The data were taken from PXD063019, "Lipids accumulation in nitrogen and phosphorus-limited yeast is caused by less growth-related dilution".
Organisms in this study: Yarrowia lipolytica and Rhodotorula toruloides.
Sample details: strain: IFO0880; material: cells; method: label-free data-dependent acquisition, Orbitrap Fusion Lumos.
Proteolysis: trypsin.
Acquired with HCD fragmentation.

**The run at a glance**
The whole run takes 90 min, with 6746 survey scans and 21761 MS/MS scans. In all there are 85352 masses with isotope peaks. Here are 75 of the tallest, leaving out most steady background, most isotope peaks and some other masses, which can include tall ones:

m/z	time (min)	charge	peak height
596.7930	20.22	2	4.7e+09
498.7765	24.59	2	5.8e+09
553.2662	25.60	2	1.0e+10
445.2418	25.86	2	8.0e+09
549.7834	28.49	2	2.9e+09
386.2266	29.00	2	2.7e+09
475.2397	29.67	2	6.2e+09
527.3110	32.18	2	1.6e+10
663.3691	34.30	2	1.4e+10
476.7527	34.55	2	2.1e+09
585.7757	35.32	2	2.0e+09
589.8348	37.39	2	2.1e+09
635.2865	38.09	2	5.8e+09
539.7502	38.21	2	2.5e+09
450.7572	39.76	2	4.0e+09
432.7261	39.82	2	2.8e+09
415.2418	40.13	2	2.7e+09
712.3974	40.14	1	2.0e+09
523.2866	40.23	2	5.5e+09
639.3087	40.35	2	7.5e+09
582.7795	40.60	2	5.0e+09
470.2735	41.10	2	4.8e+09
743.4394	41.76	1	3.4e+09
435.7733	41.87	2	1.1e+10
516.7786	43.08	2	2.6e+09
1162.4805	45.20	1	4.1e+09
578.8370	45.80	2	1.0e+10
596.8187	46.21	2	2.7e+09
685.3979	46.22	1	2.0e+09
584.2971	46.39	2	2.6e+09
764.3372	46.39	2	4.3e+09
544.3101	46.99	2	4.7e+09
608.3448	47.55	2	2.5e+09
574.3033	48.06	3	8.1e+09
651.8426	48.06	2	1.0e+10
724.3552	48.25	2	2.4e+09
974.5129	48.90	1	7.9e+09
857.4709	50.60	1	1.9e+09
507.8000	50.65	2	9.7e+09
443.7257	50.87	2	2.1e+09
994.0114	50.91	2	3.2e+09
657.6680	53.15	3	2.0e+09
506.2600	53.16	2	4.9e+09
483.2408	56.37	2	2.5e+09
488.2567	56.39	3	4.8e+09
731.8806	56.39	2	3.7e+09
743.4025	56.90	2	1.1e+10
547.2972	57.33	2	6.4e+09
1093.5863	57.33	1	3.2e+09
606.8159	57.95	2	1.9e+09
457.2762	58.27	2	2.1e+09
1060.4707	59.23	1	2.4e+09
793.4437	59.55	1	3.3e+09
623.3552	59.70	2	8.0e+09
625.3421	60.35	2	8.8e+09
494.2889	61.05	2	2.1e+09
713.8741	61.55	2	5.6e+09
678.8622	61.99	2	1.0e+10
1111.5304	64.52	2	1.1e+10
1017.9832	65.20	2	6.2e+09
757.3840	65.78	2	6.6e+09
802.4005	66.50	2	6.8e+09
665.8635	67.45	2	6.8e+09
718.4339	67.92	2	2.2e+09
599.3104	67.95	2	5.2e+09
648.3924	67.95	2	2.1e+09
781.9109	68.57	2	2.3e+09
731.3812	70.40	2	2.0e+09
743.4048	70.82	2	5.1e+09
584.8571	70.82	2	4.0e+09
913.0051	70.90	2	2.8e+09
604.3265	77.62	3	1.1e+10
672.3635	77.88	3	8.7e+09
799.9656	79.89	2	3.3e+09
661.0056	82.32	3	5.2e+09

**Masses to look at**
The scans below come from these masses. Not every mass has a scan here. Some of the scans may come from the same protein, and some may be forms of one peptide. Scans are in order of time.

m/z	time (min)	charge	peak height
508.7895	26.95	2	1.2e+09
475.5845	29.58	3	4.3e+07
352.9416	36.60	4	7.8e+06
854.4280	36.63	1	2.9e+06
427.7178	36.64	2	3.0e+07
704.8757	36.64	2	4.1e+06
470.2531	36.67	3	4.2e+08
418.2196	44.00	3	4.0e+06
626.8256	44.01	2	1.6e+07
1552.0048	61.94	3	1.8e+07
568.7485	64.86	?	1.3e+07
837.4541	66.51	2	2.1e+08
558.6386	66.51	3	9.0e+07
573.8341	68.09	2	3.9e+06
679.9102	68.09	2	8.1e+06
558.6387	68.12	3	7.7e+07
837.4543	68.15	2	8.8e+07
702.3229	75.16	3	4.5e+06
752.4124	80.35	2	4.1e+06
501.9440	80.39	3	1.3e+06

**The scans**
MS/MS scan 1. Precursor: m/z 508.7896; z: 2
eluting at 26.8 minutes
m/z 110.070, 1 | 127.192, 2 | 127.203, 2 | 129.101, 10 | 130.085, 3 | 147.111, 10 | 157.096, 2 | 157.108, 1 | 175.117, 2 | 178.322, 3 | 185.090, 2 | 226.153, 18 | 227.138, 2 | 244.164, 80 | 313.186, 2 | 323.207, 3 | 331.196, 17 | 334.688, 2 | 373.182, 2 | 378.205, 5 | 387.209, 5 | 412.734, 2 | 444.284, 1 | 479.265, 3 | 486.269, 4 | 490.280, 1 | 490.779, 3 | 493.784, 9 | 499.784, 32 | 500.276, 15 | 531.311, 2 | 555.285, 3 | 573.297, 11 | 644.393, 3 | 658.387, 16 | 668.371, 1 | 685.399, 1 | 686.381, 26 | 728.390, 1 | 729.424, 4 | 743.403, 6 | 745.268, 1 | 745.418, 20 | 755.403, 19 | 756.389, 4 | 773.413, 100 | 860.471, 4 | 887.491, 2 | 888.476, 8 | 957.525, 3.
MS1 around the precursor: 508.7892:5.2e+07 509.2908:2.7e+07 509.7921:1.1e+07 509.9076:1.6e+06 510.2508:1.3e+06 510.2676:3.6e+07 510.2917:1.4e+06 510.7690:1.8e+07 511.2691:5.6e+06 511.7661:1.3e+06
Interpreted peaks: y1 at 147.111, y2 at 244.164, y3 at 331.196, y4 at 444.284, y5 at 531.311, y6 at 644.393, y8 at 860.471, b3 at 373.182, b4 at 486.269, b5 at 573.297, b6 at 686.381, b7 at 773.413, b7++ at 387.209, y1-H2O at 129.101, y1-NH3 at 130.085, y2-H2O at 226.153, y2-NH3 at 227.138, y3-H2O at 313.186, b5-H2O at 555.285, b6-H2O at 668.371, b6-H2O++ at 334.688, b7-H2O at 755.403, b7-NH3 at 756.389, b7-H2O++ at 378.205, a6 at 658.387, a7 at 745.418, prec-H2O++ at 499.784, prec-NH3++ at 500.276, internal SP-CO at 157.096, internal SP at 185.090
Possible sequences:
1. RSELSISPK (prob. 99%)
From: Lysine--tRNA ligase (FGENESH: predicted gene_2.35, A0A0K3C937)

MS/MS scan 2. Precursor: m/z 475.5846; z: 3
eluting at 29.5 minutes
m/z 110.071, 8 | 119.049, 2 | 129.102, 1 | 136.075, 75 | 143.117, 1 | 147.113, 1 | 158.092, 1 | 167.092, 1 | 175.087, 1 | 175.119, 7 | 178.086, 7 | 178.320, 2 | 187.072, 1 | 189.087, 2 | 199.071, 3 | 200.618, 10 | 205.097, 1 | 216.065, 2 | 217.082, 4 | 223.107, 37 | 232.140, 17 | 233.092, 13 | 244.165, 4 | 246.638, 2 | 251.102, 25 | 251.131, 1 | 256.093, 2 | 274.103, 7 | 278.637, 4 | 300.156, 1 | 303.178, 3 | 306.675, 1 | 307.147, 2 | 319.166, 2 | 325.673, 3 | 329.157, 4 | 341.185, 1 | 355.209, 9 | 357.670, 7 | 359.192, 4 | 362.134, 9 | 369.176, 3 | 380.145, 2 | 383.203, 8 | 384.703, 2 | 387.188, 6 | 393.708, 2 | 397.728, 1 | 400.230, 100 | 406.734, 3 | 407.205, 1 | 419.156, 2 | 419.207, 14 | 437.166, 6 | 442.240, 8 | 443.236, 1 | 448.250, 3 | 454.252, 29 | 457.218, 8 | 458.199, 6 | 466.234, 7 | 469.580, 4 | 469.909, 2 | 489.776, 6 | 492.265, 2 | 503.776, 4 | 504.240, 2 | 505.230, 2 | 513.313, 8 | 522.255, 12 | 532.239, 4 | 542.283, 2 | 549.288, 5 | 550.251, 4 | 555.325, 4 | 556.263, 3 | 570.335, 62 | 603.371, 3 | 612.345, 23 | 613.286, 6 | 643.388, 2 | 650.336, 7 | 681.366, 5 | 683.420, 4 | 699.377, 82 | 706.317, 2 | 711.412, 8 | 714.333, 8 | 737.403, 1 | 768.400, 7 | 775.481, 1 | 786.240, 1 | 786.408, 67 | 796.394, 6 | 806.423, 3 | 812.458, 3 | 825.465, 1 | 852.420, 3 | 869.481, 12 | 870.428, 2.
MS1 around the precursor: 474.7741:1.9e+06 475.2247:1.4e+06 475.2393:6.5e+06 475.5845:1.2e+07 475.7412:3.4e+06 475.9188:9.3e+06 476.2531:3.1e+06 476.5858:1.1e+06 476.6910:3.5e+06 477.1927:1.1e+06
Interpreted peaks: y1 at 175.119, y3 at 419.207, y4 at 556.263, y4++ at 278.637, y5 at 613.286, y5++ at 307.147, y6 at 714.333, y6++ at 357.670, y7++ at 407.205, y8 at 870.428, b3 at 329.157, b4 at 442.240, b5 at 555.325, b6 at 612.345, b6++ at 306.675, b7 at 711.412, b8 at 812.458, b8++ at 406.734, b9 at 869.481, b10++ at 503.776, y1-NH3 at 158.092, y3-CH4SO at 355.209, y4-CH4SO at 492.265, y4-CH4SO++ at 246.638, y5-CH4SO at 549.288, y6-CH4SO at 650.336, y6-CH4SO++ at 325.673, y8-CH4SO at 806.423, y8-H2O at 852.420, b8-H2O++ at 397.728, a7 at 683.420, prec-CH4SO+++ at 454.252, prec-H2O+++ at 469.580, prec-NH3+++ at 469.909, immonium H at 110.071
Possible sequences:
1. RGDILGVTGHPM[Oxidation]R (prob. 99%)
From: Lysine--tRNA ligase (FGENESH: predicted gene_2.35, A0A0K3C937)
Apparently also in the isolation window: YSEGLPGAR (2+, m/z 475.24): b2 at 251.102, y3 at 303.178, b3 at 380.145, y4 at 400.230, b4 at 437.166, y5 at 513.313, b5 at 550.251, y6 at 570.335, y7 at 699.377, y8 at 786.408

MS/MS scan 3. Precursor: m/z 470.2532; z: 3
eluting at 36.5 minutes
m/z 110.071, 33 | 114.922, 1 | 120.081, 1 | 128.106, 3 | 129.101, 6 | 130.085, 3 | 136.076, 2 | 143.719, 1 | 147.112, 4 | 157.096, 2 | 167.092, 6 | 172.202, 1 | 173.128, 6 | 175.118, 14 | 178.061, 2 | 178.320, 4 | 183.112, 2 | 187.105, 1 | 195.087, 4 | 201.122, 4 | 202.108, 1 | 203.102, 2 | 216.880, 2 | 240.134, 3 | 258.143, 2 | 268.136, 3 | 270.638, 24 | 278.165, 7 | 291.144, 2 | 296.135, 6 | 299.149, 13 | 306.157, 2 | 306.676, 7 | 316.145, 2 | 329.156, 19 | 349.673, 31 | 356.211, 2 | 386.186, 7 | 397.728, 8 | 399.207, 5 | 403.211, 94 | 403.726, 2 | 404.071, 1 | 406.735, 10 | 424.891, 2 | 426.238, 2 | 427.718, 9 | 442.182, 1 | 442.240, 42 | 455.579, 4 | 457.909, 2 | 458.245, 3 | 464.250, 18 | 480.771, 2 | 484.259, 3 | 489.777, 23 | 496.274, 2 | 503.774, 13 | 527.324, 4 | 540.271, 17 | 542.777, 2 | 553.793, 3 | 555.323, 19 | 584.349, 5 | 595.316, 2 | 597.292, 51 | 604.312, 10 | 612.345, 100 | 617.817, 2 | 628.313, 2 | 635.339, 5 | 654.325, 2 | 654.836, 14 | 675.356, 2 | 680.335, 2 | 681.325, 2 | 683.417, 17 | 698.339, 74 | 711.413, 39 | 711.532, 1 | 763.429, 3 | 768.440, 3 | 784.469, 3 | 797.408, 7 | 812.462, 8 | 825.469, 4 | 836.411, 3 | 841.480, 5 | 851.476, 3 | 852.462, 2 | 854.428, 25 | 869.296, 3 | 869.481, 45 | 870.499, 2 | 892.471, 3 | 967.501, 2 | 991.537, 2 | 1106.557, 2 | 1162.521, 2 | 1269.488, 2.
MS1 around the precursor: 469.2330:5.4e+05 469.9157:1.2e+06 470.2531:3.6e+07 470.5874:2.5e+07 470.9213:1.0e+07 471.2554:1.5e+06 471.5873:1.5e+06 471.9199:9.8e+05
Relative to scan 2, this peptide measures about 15.99 Da lighter. Recurring here: scan 2's b6, b6++, b7, b8, b8++, b9, b10++ and y1. Moved by the same mass, divided by the ion's charge: scan 2's y3 to 403.211, y4 to 540.271, y4++ to 270.638, y5 to 597.292, y5++ to 299.149.
Interpreted peaks: y1 at 175.118, y2 at 306.157, y3 at 403.211, y3++ at 202.108, y4 at 540.271, y4++ at 270.638, y5 at 597.292, y5++ at 299.149, y6 at 698.339, y6++ at 349.673, y7 at 797.408, y7++ at 399.207, y8 at 854.428, y8++ at 427.718, y9++ at 484.259, b3 at 329.156, b4 at 442.240, b5 at 555.323, b5++ at 278.165, b6 at 612.345, b6++ at 306.676, b7 at 711.413, b7++ at 356.211, b8 at 812.462, b8++ at 406.735, b9 at 869.481, b10++ at 503.774, b12++ at 617.817, y3-NH3 at 386.186, y6-H2O at 680.335, y8-H2O at 836.411, b6-NH3 at 595.316, b8-H2O++ at 397.728, b9-H2O at 851.476, b9-NH3 at 852.462, b9-H2O++ at 426.238, a6 at 584.349, a7 at 683.417, a8 at 784.469, prec-H2O+++ at 464.250, internal GV-CO at 129.101, internal GV at 157.096, internal GH-CO at 167.092, internal VT-CO at 173.128, internal VT-H2O at 183.112, internal GH at 195.087, internal VT at 201.122, internal GVT-H2O at 240.134, internal GVT at 258.143, internal TGH at 296.135, immonium H at 110.071
Possible sequences:
1. RGDILGVTGHPMR (prob. 99%)
From: Lysine--tRNA ligase (FGENESH: predicted gene_2.35, A0A0K3C937)

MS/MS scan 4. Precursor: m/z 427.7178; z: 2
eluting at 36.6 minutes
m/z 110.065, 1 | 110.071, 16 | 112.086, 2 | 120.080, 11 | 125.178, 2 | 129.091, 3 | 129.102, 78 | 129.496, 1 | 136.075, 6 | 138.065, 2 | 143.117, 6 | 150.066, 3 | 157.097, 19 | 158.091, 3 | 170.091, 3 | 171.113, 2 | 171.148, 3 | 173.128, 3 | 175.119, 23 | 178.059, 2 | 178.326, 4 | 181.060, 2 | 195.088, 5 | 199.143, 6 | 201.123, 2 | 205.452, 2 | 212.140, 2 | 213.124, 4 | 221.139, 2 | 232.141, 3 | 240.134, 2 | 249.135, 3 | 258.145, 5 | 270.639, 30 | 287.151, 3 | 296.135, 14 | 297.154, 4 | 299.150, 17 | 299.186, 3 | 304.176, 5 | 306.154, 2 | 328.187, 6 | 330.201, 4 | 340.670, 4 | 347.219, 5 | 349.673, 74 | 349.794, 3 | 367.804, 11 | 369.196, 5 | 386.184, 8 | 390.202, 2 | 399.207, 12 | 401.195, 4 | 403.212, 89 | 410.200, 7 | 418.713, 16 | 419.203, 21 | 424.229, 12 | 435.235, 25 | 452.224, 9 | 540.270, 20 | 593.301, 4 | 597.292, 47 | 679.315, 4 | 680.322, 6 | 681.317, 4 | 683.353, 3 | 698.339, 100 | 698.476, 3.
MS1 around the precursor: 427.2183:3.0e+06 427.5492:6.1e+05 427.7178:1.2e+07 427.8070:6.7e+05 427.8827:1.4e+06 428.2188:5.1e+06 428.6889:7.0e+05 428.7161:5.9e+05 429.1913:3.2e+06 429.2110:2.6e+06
Relative to scan 3, this peptide measures about 554.32 Da lighter. The two peak together, so the shorter may have broken off the longer in the ion source. Shared peaks include that scan's y3, y4, y4++, y5, y5++, y6, y6++ and y7++. Shifted by that mass: scan 3's b7 to 157.097 (b2 here), b8 to 258.145 (b3 here).
Interpreted peaks: y1 at 175.119, y3 at 403.212, y4 at 540.270, y4++ at 270.639, y5 at 597.292, y5++ at 299.150, y6 at 698.339, y6++ at 349.673, y7++ at 399.207, b2 at 157.097, b3 at 258.145, b5 at 452.224, b7 at 680.322, y1-NH3 at 158.091, y3-NH3 at 386.184, y6-NH3 at 681.317, y6-H2O++ at 340.670, y7-H2O++ at 390.202, b3-H2O at 240.134, b4-H2O at 297.154, a2 at 129.102, a5 at 424.229, prec-H2O++ at 418.713, prec-NH3++ at 419.203, internal VT-CO at 173.128, internal GH at 195.088, internal VT at 201.123, internal TGH at 296.135, immonium H at 110.071, immonium R-NH3 at 112.086
Possible sequences:
1. GVTGHPMR (prob. 99%)
From: Lysine--tRNA ligase (FGENESH: predicted gene_2.35, A0A0K3C937)

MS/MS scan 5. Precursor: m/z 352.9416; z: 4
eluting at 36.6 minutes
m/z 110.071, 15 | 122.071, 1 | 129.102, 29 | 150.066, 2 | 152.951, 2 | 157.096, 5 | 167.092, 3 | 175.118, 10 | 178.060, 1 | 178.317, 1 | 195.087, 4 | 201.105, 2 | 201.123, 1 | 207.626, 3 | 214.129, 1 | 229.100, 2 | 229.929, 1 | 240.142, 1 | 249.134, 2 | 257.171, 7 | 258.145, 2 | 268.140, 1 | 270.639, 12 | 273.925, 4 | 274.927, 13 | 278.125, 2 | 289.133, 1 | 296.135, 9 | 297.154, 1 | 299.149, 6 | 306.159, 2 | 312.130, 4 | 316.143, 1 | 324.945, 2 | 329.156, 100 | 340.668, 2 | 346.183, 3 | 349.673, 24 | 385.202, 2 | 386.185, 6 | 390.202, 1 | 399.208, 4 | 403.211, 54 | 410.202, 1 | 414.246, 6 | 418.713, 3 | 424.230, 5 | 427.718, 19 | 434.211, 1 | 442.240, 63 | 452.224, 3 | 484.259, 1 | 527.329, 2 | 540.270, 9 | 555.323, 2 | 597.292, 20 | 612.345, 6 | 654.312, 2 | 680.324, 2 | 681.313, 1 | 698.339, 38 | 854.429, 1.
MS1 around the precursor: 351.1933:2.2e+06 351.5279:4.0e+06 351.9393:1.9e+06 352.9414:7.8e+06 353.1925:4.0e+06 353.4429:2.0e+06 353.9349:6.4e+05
Same neutral mass as scan 3, in a different charge state and at about the same time. The peaks in common include scan 3's y5, y5++, y6, y6++, y7++, y8, y8++ and y9++.
Interpreted peaks: y1 at 175.118, y2 at 306.159, y3 at 403.211, y4 at 540.270, y4++ at 270.639, y5 at 597.292, y5++ at 299.149, y6 at 698.339, y6++ at 349.673, y7++ at 399.208, y8 at 854.429, y8++ at 427.718, y9++ at 484.259, b2 at 214.129, b3 at 329.156, b4 at 442.240, b5 at 555.323, b6 at 612.345, y2-NH3 at 289.133, y3-H2O at 385.202, y3-NH3 at 386.185, y6-H2O at 680.324, y6-NH3 at 681.313, y6-H2O++ at 340.668, y7-H2O++ at 390.202, y8-H2O++ at 418.713, b3-NH3 at 312.130, b4-H2O at 424.230, a4 at 414.246, a5 at 527.329, internal GV-CO at 129.102, internal GV at 157.096, internal GH-CO at 167.092, internal GH at 195.087, internal PM-CO at 201.105, internal VT at 201.123, internal PM at 229.100, internal GVT at 258.145, internal TGH-H2O at 278.125, internal TGH at 296.135, immonium H at 110.071
Possible sequences:
1. RGDILGVTGHPMR (prob. 99%)
From: Lysine--tRNA ligase (FGENESH: predicted gene_2.35, A0A0K3C937)

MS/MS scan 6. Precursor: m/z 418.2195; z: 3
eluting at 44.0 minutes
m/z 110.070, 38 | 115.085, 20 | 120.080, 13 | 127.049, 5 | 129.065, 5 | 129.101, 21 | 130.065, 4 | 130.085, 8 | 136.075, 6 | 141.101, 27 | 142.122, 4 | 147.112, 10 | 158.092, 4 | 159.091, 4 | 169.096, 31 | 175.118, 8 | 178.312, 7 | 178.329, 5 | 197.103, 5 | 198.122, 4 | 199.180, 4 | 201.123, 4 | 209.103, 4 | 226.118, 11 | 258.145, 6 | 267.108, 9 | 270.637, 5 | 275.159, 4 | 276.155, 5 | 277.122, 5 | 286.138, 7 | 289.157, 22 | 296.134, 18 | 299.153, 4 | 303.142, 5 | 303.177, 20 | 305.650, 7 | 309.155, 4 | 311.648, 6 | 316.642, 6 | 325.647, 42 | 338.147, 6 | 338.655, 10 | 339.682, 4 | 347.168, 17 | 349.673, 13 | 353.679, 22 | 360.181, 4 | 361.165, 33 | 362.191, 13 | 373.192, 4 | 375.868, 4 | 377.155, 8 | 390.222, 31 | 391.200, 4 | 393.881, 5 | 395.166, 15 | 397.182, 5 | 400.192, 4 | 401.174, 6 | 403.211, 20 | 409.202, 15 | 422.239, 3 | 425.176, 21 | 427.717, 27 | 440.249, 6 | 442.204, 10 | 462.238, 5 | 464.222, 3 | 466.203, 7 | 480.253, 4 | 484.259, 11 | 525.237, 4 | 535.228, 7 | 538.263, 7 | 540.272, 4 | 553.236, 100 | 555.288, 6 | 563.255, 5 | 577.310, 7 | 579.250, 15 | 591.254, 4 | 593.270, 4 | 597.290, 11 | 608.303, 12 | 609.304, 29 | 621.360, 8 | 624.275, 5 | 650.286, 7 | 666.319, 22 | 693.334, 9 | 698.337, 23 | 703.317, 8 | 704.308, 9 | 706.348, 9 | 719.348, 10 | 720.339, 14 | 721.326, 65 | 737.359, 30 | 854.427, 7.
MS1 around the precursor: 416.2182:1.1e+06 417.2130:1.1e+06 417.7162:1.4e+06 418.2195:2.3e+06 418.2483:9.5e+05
Relative to scan 5, this peptide measures about 156.10 Da lighter. Shared peaks include scan 5's y4, y4++, y5, y6, y6++, y8, y8++ and y9++. Shifted by that mass: scan 5's b4 to 286.138 (b3 here).
Interpreted peaks: y1 at 175.118, y3 at 403.211, y4 at 540.272, y4++ at 270.637, y5 at 597.290, y6 at 698.337, y6++ at 349.673, y8 at 854.427, y8++ at 427.717, y9++ at 484.259, b3 at 286.138, y1-NH3 at 158.092, a3 at 258.145, immonium H at 110.070
Possible sequences:
1. GDILGVTGHPMR (prob. 99%)
From: Lysine--tRNA ligase (FGENESH: predicted gene_2.35, A0A0K3C937)

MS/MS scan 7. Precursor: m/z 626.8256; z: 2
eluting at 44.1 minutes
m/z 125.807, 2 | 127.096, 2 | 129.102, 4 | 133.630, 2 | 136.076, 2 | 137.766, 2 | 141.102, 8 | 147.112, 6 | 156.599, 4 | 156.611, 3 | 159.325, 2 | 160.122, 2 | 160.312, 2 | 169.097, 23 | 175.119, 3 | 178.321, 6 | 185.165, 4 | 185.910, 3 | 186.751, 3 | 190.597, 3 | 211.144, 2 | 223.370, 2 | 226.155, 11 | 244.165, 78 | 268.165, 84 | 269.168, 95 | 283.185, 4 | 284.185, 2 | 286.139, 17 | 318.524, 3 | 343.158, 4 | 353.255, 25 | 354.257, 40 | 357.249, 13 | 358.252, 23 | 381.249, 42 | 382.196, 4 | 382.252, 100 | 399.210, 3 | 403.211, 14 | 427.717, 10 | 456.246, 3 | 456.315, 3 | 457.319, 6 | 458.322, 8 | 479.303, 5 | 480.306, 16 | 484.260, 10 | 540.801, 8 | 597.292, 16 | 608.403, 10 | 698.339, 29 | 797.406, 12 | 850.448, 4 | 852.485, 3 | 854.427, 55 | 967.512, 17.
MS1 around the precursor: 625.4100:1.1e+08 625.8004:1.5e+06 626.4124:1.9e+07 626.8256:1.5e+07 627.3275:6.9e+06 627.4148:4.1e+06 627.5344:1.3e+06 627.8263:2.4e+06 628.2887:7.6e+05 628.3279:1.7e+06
Same neutral mass as scan 6, in a different charge state and at about the same time. Recurring here: that scan's b3, y1, y3, y5, y6, y8, y8++ and y9++.
Interpreted peaks: y1 at 175.119, y3 at 403.211, y5 at 597.292, y6 at 698.339, y7 at 797.406, y7++ at 399.210, y8 at 854.427, y8++ at 427.717, y9 at 967.512, y9++ at 484.260, y10++ at 540.801, b3 at 286.139, b5 at 456.246, b9 at 850.448
Possible sequences:
1. GDILGVTGHPMR (prob. 99%)
From: Lysine--tRNA ligase (FGENESH: predicted gene_2.35, A0A0K3C937)

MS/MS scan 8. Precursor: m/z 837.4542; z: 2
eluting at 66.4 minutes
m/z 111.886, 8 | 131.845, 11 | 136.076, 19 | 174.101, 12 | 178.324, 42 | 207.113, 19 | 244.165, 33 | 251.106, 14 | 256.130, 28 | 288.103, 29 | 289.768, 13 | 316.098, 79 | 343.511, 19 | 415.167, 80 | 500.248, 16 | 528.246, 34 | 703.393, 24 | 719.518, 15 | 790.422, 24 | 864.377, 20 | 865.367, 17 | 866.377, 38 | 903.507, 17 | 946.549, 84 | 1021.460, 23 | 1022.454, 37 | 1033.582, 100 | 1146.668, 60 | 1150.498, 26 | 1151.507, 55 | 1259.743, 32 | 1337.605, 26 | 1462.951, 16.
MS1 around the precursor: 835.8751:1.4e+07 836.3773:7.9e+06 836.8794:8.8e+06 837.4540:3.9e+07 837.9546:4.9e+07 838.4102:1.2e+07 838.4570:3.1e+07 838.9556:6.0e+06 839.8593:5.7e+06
Interpreted peaks: y2 at 244.165, y8 at 946.549, y9 at 1033.582, y10 at 1146.668, y11 at 1259.743, b2 at 316.098, b3 at 415.167, b4 at 528.246, a2 at 288.103, internal PNLHQL at 703.393
Possible sequences:
1. SC[Nethylmaleimide]VLLSPNLHQLPK (prob. 90%)
From: Lysine--tRNA ligase (FGENESH: predicted gene_2.35, A0A0K3C937)

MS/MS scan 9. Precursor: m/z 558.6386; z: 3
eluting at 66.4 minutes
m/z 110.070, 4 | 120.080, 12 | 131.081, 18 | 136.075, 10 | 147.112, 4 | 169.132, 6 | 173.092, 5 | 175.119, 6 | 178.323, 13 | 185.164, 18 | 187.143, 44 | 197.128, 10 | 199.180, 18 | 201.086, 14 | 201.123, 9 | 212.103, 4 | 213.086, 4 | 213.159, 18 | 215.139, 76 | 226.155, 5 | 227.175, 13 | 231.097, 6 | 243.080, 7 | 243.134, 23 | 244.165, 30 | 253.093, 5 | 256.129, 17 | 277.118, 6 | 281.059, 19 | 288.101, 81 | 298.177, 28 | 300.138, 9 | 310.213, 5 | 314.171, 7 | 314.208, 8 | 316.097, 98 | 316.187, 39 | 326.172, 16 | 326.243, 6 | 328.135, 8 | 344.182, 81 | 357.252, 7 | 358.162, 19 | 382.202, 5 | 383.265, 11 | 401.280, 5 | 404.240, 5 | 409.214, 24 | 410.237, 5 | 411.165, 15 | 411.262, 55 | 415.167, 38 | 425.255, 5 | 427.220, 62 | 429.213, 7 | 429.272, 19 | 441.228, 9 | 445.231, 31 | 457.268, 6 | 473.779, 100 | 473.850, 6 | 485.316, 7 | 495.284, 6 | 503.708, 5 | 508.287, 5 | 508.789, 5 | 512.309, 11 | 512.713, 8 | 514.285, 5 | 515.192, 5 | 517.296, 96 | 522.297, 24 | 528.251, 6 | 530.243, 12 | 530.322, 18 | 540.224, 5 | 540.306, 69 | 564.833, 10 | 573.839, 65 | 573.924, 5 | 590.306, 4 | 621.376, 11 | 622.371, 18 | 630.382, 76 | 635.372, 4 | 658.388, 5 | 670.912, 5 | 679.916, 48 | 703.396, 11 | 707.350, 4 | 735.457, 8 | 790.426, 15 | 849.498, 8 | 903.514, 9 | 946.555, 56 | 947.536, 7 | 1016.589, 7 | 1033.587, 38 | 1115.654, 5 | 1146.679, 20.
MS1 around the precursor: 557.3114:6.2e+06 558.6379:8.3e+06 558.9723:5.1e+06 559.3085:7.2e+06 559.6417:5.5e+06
The same neutral mass as scan 8, in a different charge state and at about the same time. The peaks in common include scan 8's b2, b3, b4, y2, y8, y9 and y10.
Interpreted peaks: y1 at 147.112, y2 at 244.165, y3 at 357.252, y4 at 485.316, y5 at 622.371, y6 at 735.457, y7 at 849.498, y7++ at 425.255, y8 at 946.555, y8++ at 473.779, y9 at 1033.587, y9++ at 517.296, y10 at 1146.679, y10++ at 573.839, y11++ at 630.382, y12++ at 679.916, b2 at 316.097, b3 at 415.167, b4 at 528.251, y2-H2O at 226.155, y9-H2O++ at 508.287, y9-NH3++ at 508.789, y10-H2O++ at 564.833, y11-H2O++ at 621.376, y12-H2O++ at 670.912, a2 at 288.101, internal VL-CO at 185.164, internal LL-CO at 199.180, internal PN at 212.103, internal VL at 213.159, internal LL at 227.175, internal LSP at 298.177, internal C[Nethylmaleimide]V-CO at 300.138, internal LLS at 314.208, internal VLL at 326.243, internal C[Nethylmaleimide]V at 328.135, internal LLSP at 411.262, internal PNLHQ at 590.306, internal PNLHQL at 703.396, immonium H at 110.070
Possible sequences:
1. SC[Nethylmaleimide]VLLSPNLHQLPK (prob. 99%)
From: Lysine--tRNA ligase (FGENESH: predicted gene_2.35, A0A0K3C937)

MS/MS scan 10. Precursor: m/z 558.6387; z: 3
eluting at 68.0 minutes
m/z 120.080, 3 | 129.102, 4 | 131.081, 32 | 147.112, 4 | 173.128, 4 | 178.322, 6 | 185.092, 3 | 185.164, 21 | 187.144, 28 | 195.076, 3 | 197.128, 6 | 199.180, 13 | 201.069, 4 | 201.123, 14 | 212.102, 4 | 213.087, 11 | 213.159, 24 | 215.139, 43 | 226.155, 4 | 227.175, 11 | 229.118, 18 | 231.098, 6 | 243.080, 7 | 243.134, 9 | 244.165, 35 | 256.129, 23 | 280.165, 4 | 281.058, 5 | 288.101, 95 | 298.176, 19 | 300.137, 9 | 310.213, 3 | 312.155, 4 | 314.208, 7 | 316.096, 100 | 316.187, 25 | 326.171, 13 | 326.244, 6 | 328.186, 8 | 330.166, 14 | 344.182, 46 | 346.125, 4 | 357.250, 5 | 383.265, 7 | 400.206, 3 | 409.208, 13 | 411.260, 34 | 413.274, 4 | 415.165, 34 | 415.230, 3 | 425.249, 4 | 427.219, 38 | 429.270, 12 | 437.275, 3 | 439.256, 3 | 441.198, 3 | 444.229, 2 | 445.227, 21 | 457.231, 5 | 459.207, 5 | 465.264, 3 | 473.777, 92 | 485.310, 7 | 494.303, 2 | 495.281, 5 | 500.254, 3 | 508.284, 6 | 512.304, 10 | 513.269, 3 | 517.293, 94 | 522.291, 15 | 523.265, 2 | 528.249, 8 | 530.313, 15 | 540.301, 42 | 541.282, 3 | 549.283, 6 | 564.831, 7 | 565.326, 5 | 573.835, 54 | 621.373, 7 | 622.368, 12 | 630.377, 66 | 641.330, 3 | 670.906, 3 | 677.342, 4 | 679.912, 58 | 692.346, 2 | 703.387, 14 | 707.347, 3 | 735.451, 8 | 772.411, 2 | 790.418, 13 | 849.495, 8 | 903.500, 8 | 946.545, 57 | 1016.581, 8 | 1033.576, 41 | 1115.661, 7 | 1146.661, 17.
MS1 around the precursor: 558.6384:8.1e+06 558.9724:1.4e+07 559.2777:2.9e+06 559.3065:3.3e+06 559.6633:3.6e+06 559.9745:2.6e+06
Same precursor as scan 9, but 2 min later. The peaks in common include that scan's y8, y8++, y9, y9++, y10, y10++, y11++ and y12++.
Interpreted peaks: y1 at 147.112, y2 at 244.165, y3 at 357.250, y4 at 485.310, y5 at 622.368, y6 at 735.451, y7 at 849.495, y7++ at 425.249, y8 at 946.545, y8++ at 473.777, y9 at 1033.576, y9++ at 517.293, y10 at 1146.661, y10++ at 573.835, y11++ at 630.377, y12++ at 679.912, b2 at 316.096, b3 at 415.165, b4 at 528.249, b5 at 641.330, y1-H2O at 129.102, y2-H2O at 226.155, y8-NH3++ at 465.264, y9-H2O++ at 508.284, y10-H2O++ at 564.831, y10-NH3++ at 565.326, y11-H2O++ at 621.373, y12-H2O++ at 670.906, a2 at 288.101, a4 at 500.254, internal LS-CO at 173.128, internal SP at 185.092, internal VL-CO at 185.164, internal LL-CO at 199.180, internal LS at 201.123, internal PN at 212.102, internal VL at 213.159, internal LL at 227.175, internal LSP-H2O at 280.165, internal LSP at 298.176, internal LLS at 314.208, internal VLL at 326.244, internal LLSP at 411.260, internal VLLS at 413.274, internal PNLHQL at 703.387
Possible sequences:
1. SC[Nethylmaleimide]VLLSPNLHQLPK (prob. 99%)
From: Lysine--tRNA ligase (FGENESH: predicted gene_2.35, A0A0K3C937)

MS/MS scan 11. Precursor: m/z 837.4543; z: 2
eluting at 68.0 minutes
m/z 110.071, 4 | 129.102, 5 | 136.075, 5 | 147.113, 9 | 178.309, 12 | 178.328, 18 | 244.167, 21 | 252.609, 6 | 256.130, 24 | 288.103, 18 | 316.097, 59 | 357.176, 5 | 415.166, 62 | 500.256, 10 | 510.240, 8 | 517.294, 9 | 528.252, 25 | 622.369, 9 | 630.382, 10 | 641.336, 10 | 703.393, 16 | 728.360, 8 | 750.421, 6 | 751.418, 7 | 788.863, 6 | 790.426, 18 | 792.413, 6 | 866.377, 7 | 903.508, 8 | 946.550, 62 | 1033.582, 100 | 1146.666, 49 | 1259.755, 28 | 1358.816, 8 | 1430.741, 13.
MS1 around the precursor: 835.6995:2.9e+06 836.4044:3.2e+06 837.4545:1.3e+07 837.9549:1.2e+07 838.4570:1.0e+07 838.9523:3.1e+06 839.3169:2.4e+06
The same neutral mass as scan 9, in a different charge state, but 2 min later. Recurring here: that scan's y1, y2, y5, y8, y9, y9++, y10 and y11++.
Interpreted peaks: y1 at 147.113, y2 at 244.167, y5 at 622.369, y8 at 946.550, y9 at 1033.582, y9++ at 517.294, y10 at 1146.666, y11 at 1259.755, y11++ at 630.382, y12 at 1358.816, b2 at 316.097, b3 at 415.166, b4 at 528.252, b5 at 641.336, b6 at 728.360, b12 at 1430.741, y1-H2O at 129.102, b4-H2O at 510.240, a2 at 288.103, a4 at 500.256, internal PNLHQL at 703.393, immonium H at 110.071
Possible sequences:
1. SC[Nethylmaleimide]VLLSPNLHQLPK (prob. 99%)
From: Lysine--tRNA ligase (FGENESH: predicted gene_2.35, A0A0K3C937)

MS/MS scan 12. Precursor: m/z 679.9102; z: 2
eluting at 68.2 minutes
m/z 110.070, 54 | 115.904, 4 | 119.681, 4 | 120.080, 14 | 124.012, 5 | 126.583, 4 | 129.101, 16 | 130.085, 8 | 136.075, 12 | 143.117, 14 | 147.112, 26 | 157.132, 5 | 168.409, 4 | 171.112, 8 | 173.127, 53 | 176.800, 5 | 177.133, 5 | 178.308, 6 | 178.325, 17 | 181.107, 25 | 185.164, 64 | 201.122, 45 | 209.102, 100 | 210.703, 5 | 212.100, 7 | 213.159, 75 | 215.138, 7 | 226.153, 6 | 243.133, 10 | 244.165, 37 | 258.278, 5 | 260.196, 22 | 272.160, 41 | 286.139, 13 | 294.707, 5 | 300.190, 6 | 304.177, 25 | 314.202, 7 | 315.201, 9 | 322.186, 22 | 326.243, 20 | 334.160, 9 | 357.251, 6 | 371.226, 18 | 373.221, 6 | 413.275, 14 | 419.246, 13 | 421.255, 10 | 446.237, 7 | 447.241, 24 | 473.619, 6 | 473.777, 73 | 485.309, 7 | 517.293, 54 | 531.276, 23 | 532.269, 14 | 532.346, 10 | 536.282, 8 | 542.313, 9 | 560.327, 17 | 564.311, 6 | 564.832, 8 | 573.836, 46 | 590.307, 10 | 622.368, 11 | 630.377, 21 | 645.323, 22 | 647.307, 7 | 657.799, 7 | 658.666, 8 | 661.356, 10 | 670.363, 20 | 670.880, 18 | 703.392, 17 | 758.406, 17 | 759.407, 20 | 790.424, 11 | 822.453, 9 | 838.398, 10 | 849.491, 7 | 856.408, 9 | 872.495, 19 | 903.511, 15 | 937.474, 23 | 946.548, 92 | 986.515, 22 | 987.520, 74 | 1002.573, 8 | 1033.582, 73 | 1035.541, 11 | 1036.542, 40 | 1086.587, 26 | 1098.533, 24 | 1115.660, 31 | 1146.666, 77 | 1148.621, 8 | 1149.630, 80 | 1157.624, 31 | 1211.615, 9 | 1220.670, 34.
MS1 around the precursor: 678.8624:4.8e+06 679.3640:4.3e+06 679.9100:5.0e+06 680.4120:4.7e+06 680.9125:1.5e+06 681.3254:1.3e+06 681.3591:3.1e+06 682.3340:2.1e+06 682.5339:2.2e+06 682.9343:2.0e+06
Relative to scan 8, this peptide measures about 315.09 Da lighter. Recurring here: that scan's y2, y8, y9 and y10. Shifted by that mass: scan 8's b4 to 213.159 (b2 here).
Interpreted peaks: y1 at 147.112, y2 at 244.165, y3 at 357.251, y4 at 485.309, y5 at 622.368, y7 at 849.491, y8 at 946.548, y8++ at 473.777, y9 at 1033.582, y9++ at 517.293, y10 at 1146.666, y10++ at 573.836, y11++ at 630.377, b2 at 213.159, b3 at 326.243, b4 at 413.275, b9 at 1002.573, b10 at 1115.660, y1-H2O at 129.101, y1-NH3 at 130.085, y2-H2O at 226.153, y10-H2O++ at 564.832, a2 at 185.164, internal PNLHQ at 590.307, internal PNLHQL at 703.392, immonium H at 110.070
Possible sequences:
1. VLLSPNLHQLPK (prob. 99%)
From: Lysine--tRNA ligase (FGENESH: predicted gene_2.35, A0A0K3C937)

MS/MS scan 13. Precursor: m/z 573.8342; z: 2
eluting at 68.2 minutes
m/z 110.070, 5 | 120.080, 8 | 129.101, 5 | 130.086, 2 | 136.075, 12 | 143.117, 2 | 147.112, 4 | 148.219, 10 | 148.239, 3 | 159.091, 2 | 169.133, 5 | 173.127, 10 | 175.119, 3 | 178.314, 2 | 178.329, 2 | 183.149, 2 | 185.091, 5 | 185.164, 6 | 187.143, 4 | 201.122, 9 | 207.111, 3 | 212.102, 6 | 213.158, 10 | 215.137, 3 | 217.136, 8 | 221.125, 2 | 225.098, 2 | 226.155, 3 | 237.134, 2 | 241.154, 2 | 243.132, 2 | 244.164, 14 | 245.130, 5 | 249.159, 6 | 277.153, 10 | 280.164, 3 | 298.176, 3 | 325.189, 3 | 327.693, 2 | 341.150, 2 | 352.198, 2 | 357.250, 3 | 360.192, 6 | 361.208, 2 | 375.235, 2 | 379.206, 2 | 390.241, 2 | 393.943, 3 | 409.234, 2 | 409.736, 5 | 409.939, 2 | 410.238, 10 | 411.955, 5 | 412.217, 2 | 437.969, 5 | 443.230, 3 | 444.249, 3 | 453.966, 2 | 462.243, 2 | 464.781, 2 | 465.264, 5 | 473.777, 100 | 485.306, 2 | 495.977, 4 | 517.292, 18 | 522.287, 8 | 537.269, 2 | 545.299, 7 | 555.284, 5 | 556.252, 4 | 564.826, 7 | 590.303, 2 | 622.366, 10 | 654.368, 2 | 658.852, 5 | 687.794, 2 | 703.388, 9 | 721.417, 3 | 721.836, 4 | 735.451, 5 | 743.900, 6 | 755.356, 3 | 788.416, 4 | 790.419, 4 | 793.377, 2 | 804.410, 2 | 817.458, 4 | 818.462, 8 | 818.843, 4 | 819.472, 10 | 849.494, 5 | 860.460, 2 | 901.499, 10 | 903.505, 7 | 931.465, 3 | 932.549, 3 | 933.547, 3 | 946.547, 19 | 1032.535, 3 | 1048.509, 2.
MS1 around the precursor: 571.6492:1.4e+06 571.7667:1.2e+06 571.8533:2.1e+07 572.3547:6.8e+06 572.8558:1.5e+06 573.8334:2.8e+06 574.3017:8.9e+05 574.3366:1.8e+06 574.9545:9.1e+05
Relative to scan 12, this peptide measures about 212.15 Da lighter. The two peak together, so the shorter may have broken off the longer in the ion source. Recurring here: that scan's y2, y3, y4, y5, y7, y8, y8++ and y9++. Moved by the same mass: scan 12's b4 to 201.122 (b2 here), b9 to 790.419 (b7 here), b10 to 903.505 (b8 here).
Interpreted peaks: y1 at 147.112, y2 at 244.164, y3 at 357.250, y4 at 485.306, y5 at 622.366, y6 at 735.451, y7 at 849.494, y8 at 946.547, y8++ at 473.777, y9++ at 517.292, b2 at 201.122, b3 at 298.176, b4 at 412.217, b7 at 790.419, b8 at 903.505, y1-H2O at 129.101, y1-NH3 at 130.086, y2-H2O at 226.155, y8-NH3++ at 465.264, b3-H2O at 280.164, a2 at 173.127, prec-H2O++ at 564.826, internal SP at 185.091, internal PN at 212.102, internal PNL at 325.189, internal LHQ at 379.206, internal PNLH at 462.243, internal PNLHQ at 590.303, internal PNLHQL at 703.388, immonium H at 110.070
Possible sequences:
1. LSPNLHQLPK (prob. 99%)
From: Lysine--tRNA ligase (FGENESH: predicted gene_2.35, A0A0K3C937)

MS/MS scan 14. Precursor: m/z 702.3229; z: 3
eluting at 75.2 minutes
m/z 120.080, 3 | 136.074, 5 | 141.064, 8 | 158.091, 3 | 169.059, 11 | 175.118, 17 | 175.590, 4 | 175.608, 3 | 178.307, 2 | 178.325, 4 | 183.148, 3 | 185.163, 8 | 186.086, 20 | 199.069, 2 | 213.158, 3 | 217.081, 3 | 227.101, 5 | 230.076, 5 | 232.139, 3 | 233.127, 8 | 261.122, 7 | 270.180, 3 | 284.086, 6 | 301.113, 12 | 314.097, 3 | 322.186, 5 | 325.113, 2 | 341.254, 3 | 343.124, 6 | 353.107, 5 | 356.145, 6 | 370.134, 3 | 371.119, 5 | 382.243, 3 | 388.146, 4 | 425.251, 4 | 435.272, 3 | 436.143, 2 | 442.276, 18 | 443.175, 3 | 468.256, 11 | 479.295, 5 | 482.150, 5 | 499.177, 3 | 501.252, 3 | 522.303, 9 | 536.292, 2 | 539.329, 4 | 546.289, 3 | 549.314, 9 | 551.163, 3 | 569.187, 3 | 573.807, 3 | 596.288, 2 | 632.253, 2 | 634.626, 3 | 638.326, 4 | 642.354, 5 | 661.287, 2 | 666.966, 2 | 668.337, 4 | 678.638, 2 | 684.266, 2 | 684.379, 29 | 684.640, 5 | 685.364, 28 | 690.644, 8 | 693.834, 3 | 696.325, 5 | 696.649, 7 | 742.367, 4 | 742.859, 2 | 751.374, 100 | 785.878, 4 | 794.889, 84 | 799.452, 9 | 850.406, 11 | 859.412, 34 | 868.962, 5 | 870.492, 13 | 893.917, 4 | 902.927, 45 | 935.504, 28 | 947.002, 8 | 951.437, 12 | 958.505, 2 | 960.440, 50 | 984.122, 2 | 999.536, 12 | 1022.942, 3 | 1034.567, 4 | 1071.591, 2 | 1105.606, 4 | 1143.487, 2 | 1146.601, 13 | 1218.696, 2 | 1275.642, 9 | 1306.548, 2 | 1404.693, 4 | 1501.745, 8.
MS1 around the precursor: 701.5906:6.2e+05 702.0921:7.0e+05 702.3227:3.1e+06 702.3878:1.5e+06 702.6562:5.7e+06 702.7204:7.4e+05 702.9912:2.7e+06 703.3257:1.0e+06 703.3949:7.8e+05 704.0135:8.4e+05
Interpreted peaks: y1 at 175.118, y2 at 322.186, y3 at 435.272, y4 at 549.314, y6 at 799.452, y7 at 870.492, y8 at 999.536, y9 at 1146.601, y9++ at 573.807, y10 at 1275.642, y10++ at 638.326, y11 at 1404.693, y12 at 1501.745, y12++ at 751.374, y13++ at 794.889, y14++ at 859.412, y15++ at 902.927, y16++ at 960.440, b2 at 186.086, b3 at 301.113, b4 at 388.146, y12-H2O++ at 742.367, y12-NH3++ at 742.859, y13-H2O++ at 785.878, y14-H2O++ at 850.406, y15-H2O++ at 893.917, y16-H2O++ at 951.437, b2-NH3 at 169.059, b3-NH3 at 284.086, b4-H2O at 370.134, b4-NH3 at 371.119, b5-H2O at 499.177, a2 at 158.091, prec-H2O+++ at 696.325, prec-NH3+++ at 696.649, internal SE-H2O at 199.069, internal SE at 217.081, internal PE at 227.101, internal ND at 230.076, internal PEE at 356.145, internal ESPE at 443.175, internal PEEFE at 632.253, immonium F at 120.080
Possible sequences:
1. ANDSESPEEFEALHNLFR (prob. 75%)
2. ANDSESPEEFEAIHNIFR (prob. 25%)
From: Lysine--tRNA ligase (FGENESH: predicted gene_2.35, A0A0K3C937)

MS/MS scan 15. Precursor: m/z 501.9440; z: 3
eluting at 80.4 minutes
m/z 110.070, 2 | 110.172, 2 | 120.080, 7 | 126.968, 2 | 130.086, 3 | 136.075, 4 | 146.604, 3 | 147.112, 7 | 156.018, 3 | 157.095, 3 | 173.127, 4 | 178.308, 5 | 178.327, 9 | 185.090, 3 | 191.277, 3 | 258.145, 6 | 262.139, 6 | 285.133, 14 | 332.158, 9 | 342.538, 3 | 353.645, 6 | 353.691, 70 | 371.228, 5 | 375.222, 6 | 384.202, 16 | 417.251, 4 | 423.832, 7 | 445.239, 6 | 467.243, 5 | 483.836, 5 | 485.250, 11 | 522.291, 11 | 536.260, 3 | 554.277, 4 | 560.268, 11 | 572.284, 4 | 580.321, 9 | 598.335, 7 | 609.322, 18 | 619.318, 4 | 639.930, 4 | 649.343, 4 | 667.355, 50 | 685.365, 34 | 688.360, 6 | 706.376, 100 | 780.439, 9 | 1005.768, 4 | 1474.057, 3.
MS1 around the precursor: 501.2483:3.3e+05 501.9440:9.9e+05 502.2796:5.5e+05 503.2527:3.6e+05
Interpreted peaks: y1 at 147.112, y2 at 262.139, y3 at 375.222, y4 at 522.291, y5 at 609.322, y6 at 706.376, y6++ at 353.691, b2 at 285.133, b3 at 384.202, b4 at 485.250, b5 at 598.335, b6 at 685.365, y1-NH3 at 130.086, y6-H2O at 688.360, y8-NH3++ at 445.239, b4-H2O at 467.243, b5-H2O at 580.321, b6-H2O at 667.355, b7-H2O at 780.439, internal PS-CO at 157.095, internal PS at 185.090, internal PSF at 332.158, internal PSFID at 560.268, immonium H at 110.070, immonium F at 120.080
Possible sequences:
1. FHVTISIPSFIDK (prob. 99%)
From: Lysine--tRNA ligase (FGENESH: predicted gene_2.35, A0A0K3C937)

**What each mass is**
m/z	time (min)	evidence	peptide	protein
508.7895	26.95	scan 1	RSELSISPK	Lysine--tRNA ligase (A0A0K3C937)
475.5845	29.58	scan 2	RGDILGVTGHPM[Oxidation]R	Lysine--tRNA ligase (A0A0K3C937)
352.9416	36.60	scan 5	RGDILGVTGHPMR	Lysine--tRNA ligase (A0A0K3C937)
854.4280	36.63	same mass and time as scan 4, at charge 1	GVTGHPMR	Lysine--tRNA ligase (A0A0K3C937)
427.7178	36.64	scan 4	GVTGHPMR	Lysine--tRNA ligase (A0A0K3C937)
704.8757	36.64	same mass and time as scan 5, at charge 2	RGDILGVTGHPMR	Lysine--tRNA ligase (A0A0K3C937)
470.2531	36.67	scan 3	RGDILGVTGHPMR	Lysine--tRNA ligase (A0A0K3C937)
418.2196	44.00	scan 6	GDILGVTGHPMR	Lysine--tRNA ligase (A0A0K3C937)
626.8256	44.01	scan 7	GDILGVTGHPMR	Lysine--tRNA ligase (A0A0K3C937)
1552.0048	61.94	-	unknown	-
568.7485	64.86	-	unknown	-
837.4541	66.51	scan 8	SC[Nethylmaleimide]VLLSPNLHQLPK	Lysine--tRNA ligase (A0A0K3C937)
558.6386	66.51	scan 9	SC[Nethylmaleimide]VLLSPNLHQLPK	Lysine--tRNA ligase (A0A0K3C937)
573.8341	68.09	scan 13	LSPNLHQLPK	Lysine--tRNA ligase (A0A0K3C937)
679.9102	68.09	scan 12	VLLSPNLHQLPK	Lysine--tRNA ligase (A0A0K3C937)
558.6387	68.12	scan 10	SC[Nethylmaleimide]VLLSPNLHQLPK	Lysine--tRNA ligase (A0A0K3C937)
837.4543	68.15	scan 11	SC[Nethylmaleimide]VLLSPNLHQLPK	Lysine--tRNA ligase (A0A0K3C937)
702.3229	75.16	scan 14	ANDSESPEEFEALHNLFR (I or L uncertain)	Lysine--tRNA ligase (A0A0K3C937)
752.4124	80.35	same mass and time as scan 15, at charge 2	FHVTISIPSFIDK	Lysine--tRNA ligase (A0A0K3C937)
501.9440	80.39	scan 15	FHVTISIPSFIDK	Lysine--tRNA ligase (A0A0K3C937)

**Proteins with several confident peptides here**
- Scans 1, 2, 3, 4, 5, 6, 7, 8, 9, 10, 11, 12, 13, 14 and 15: 9 peptides of Lysine--tRNA ligase (FGENESH: predicted gene_2.35, A0A0K3C937). These scans cover residues 152-164, 214-244 and 247-269 of its 653 residues.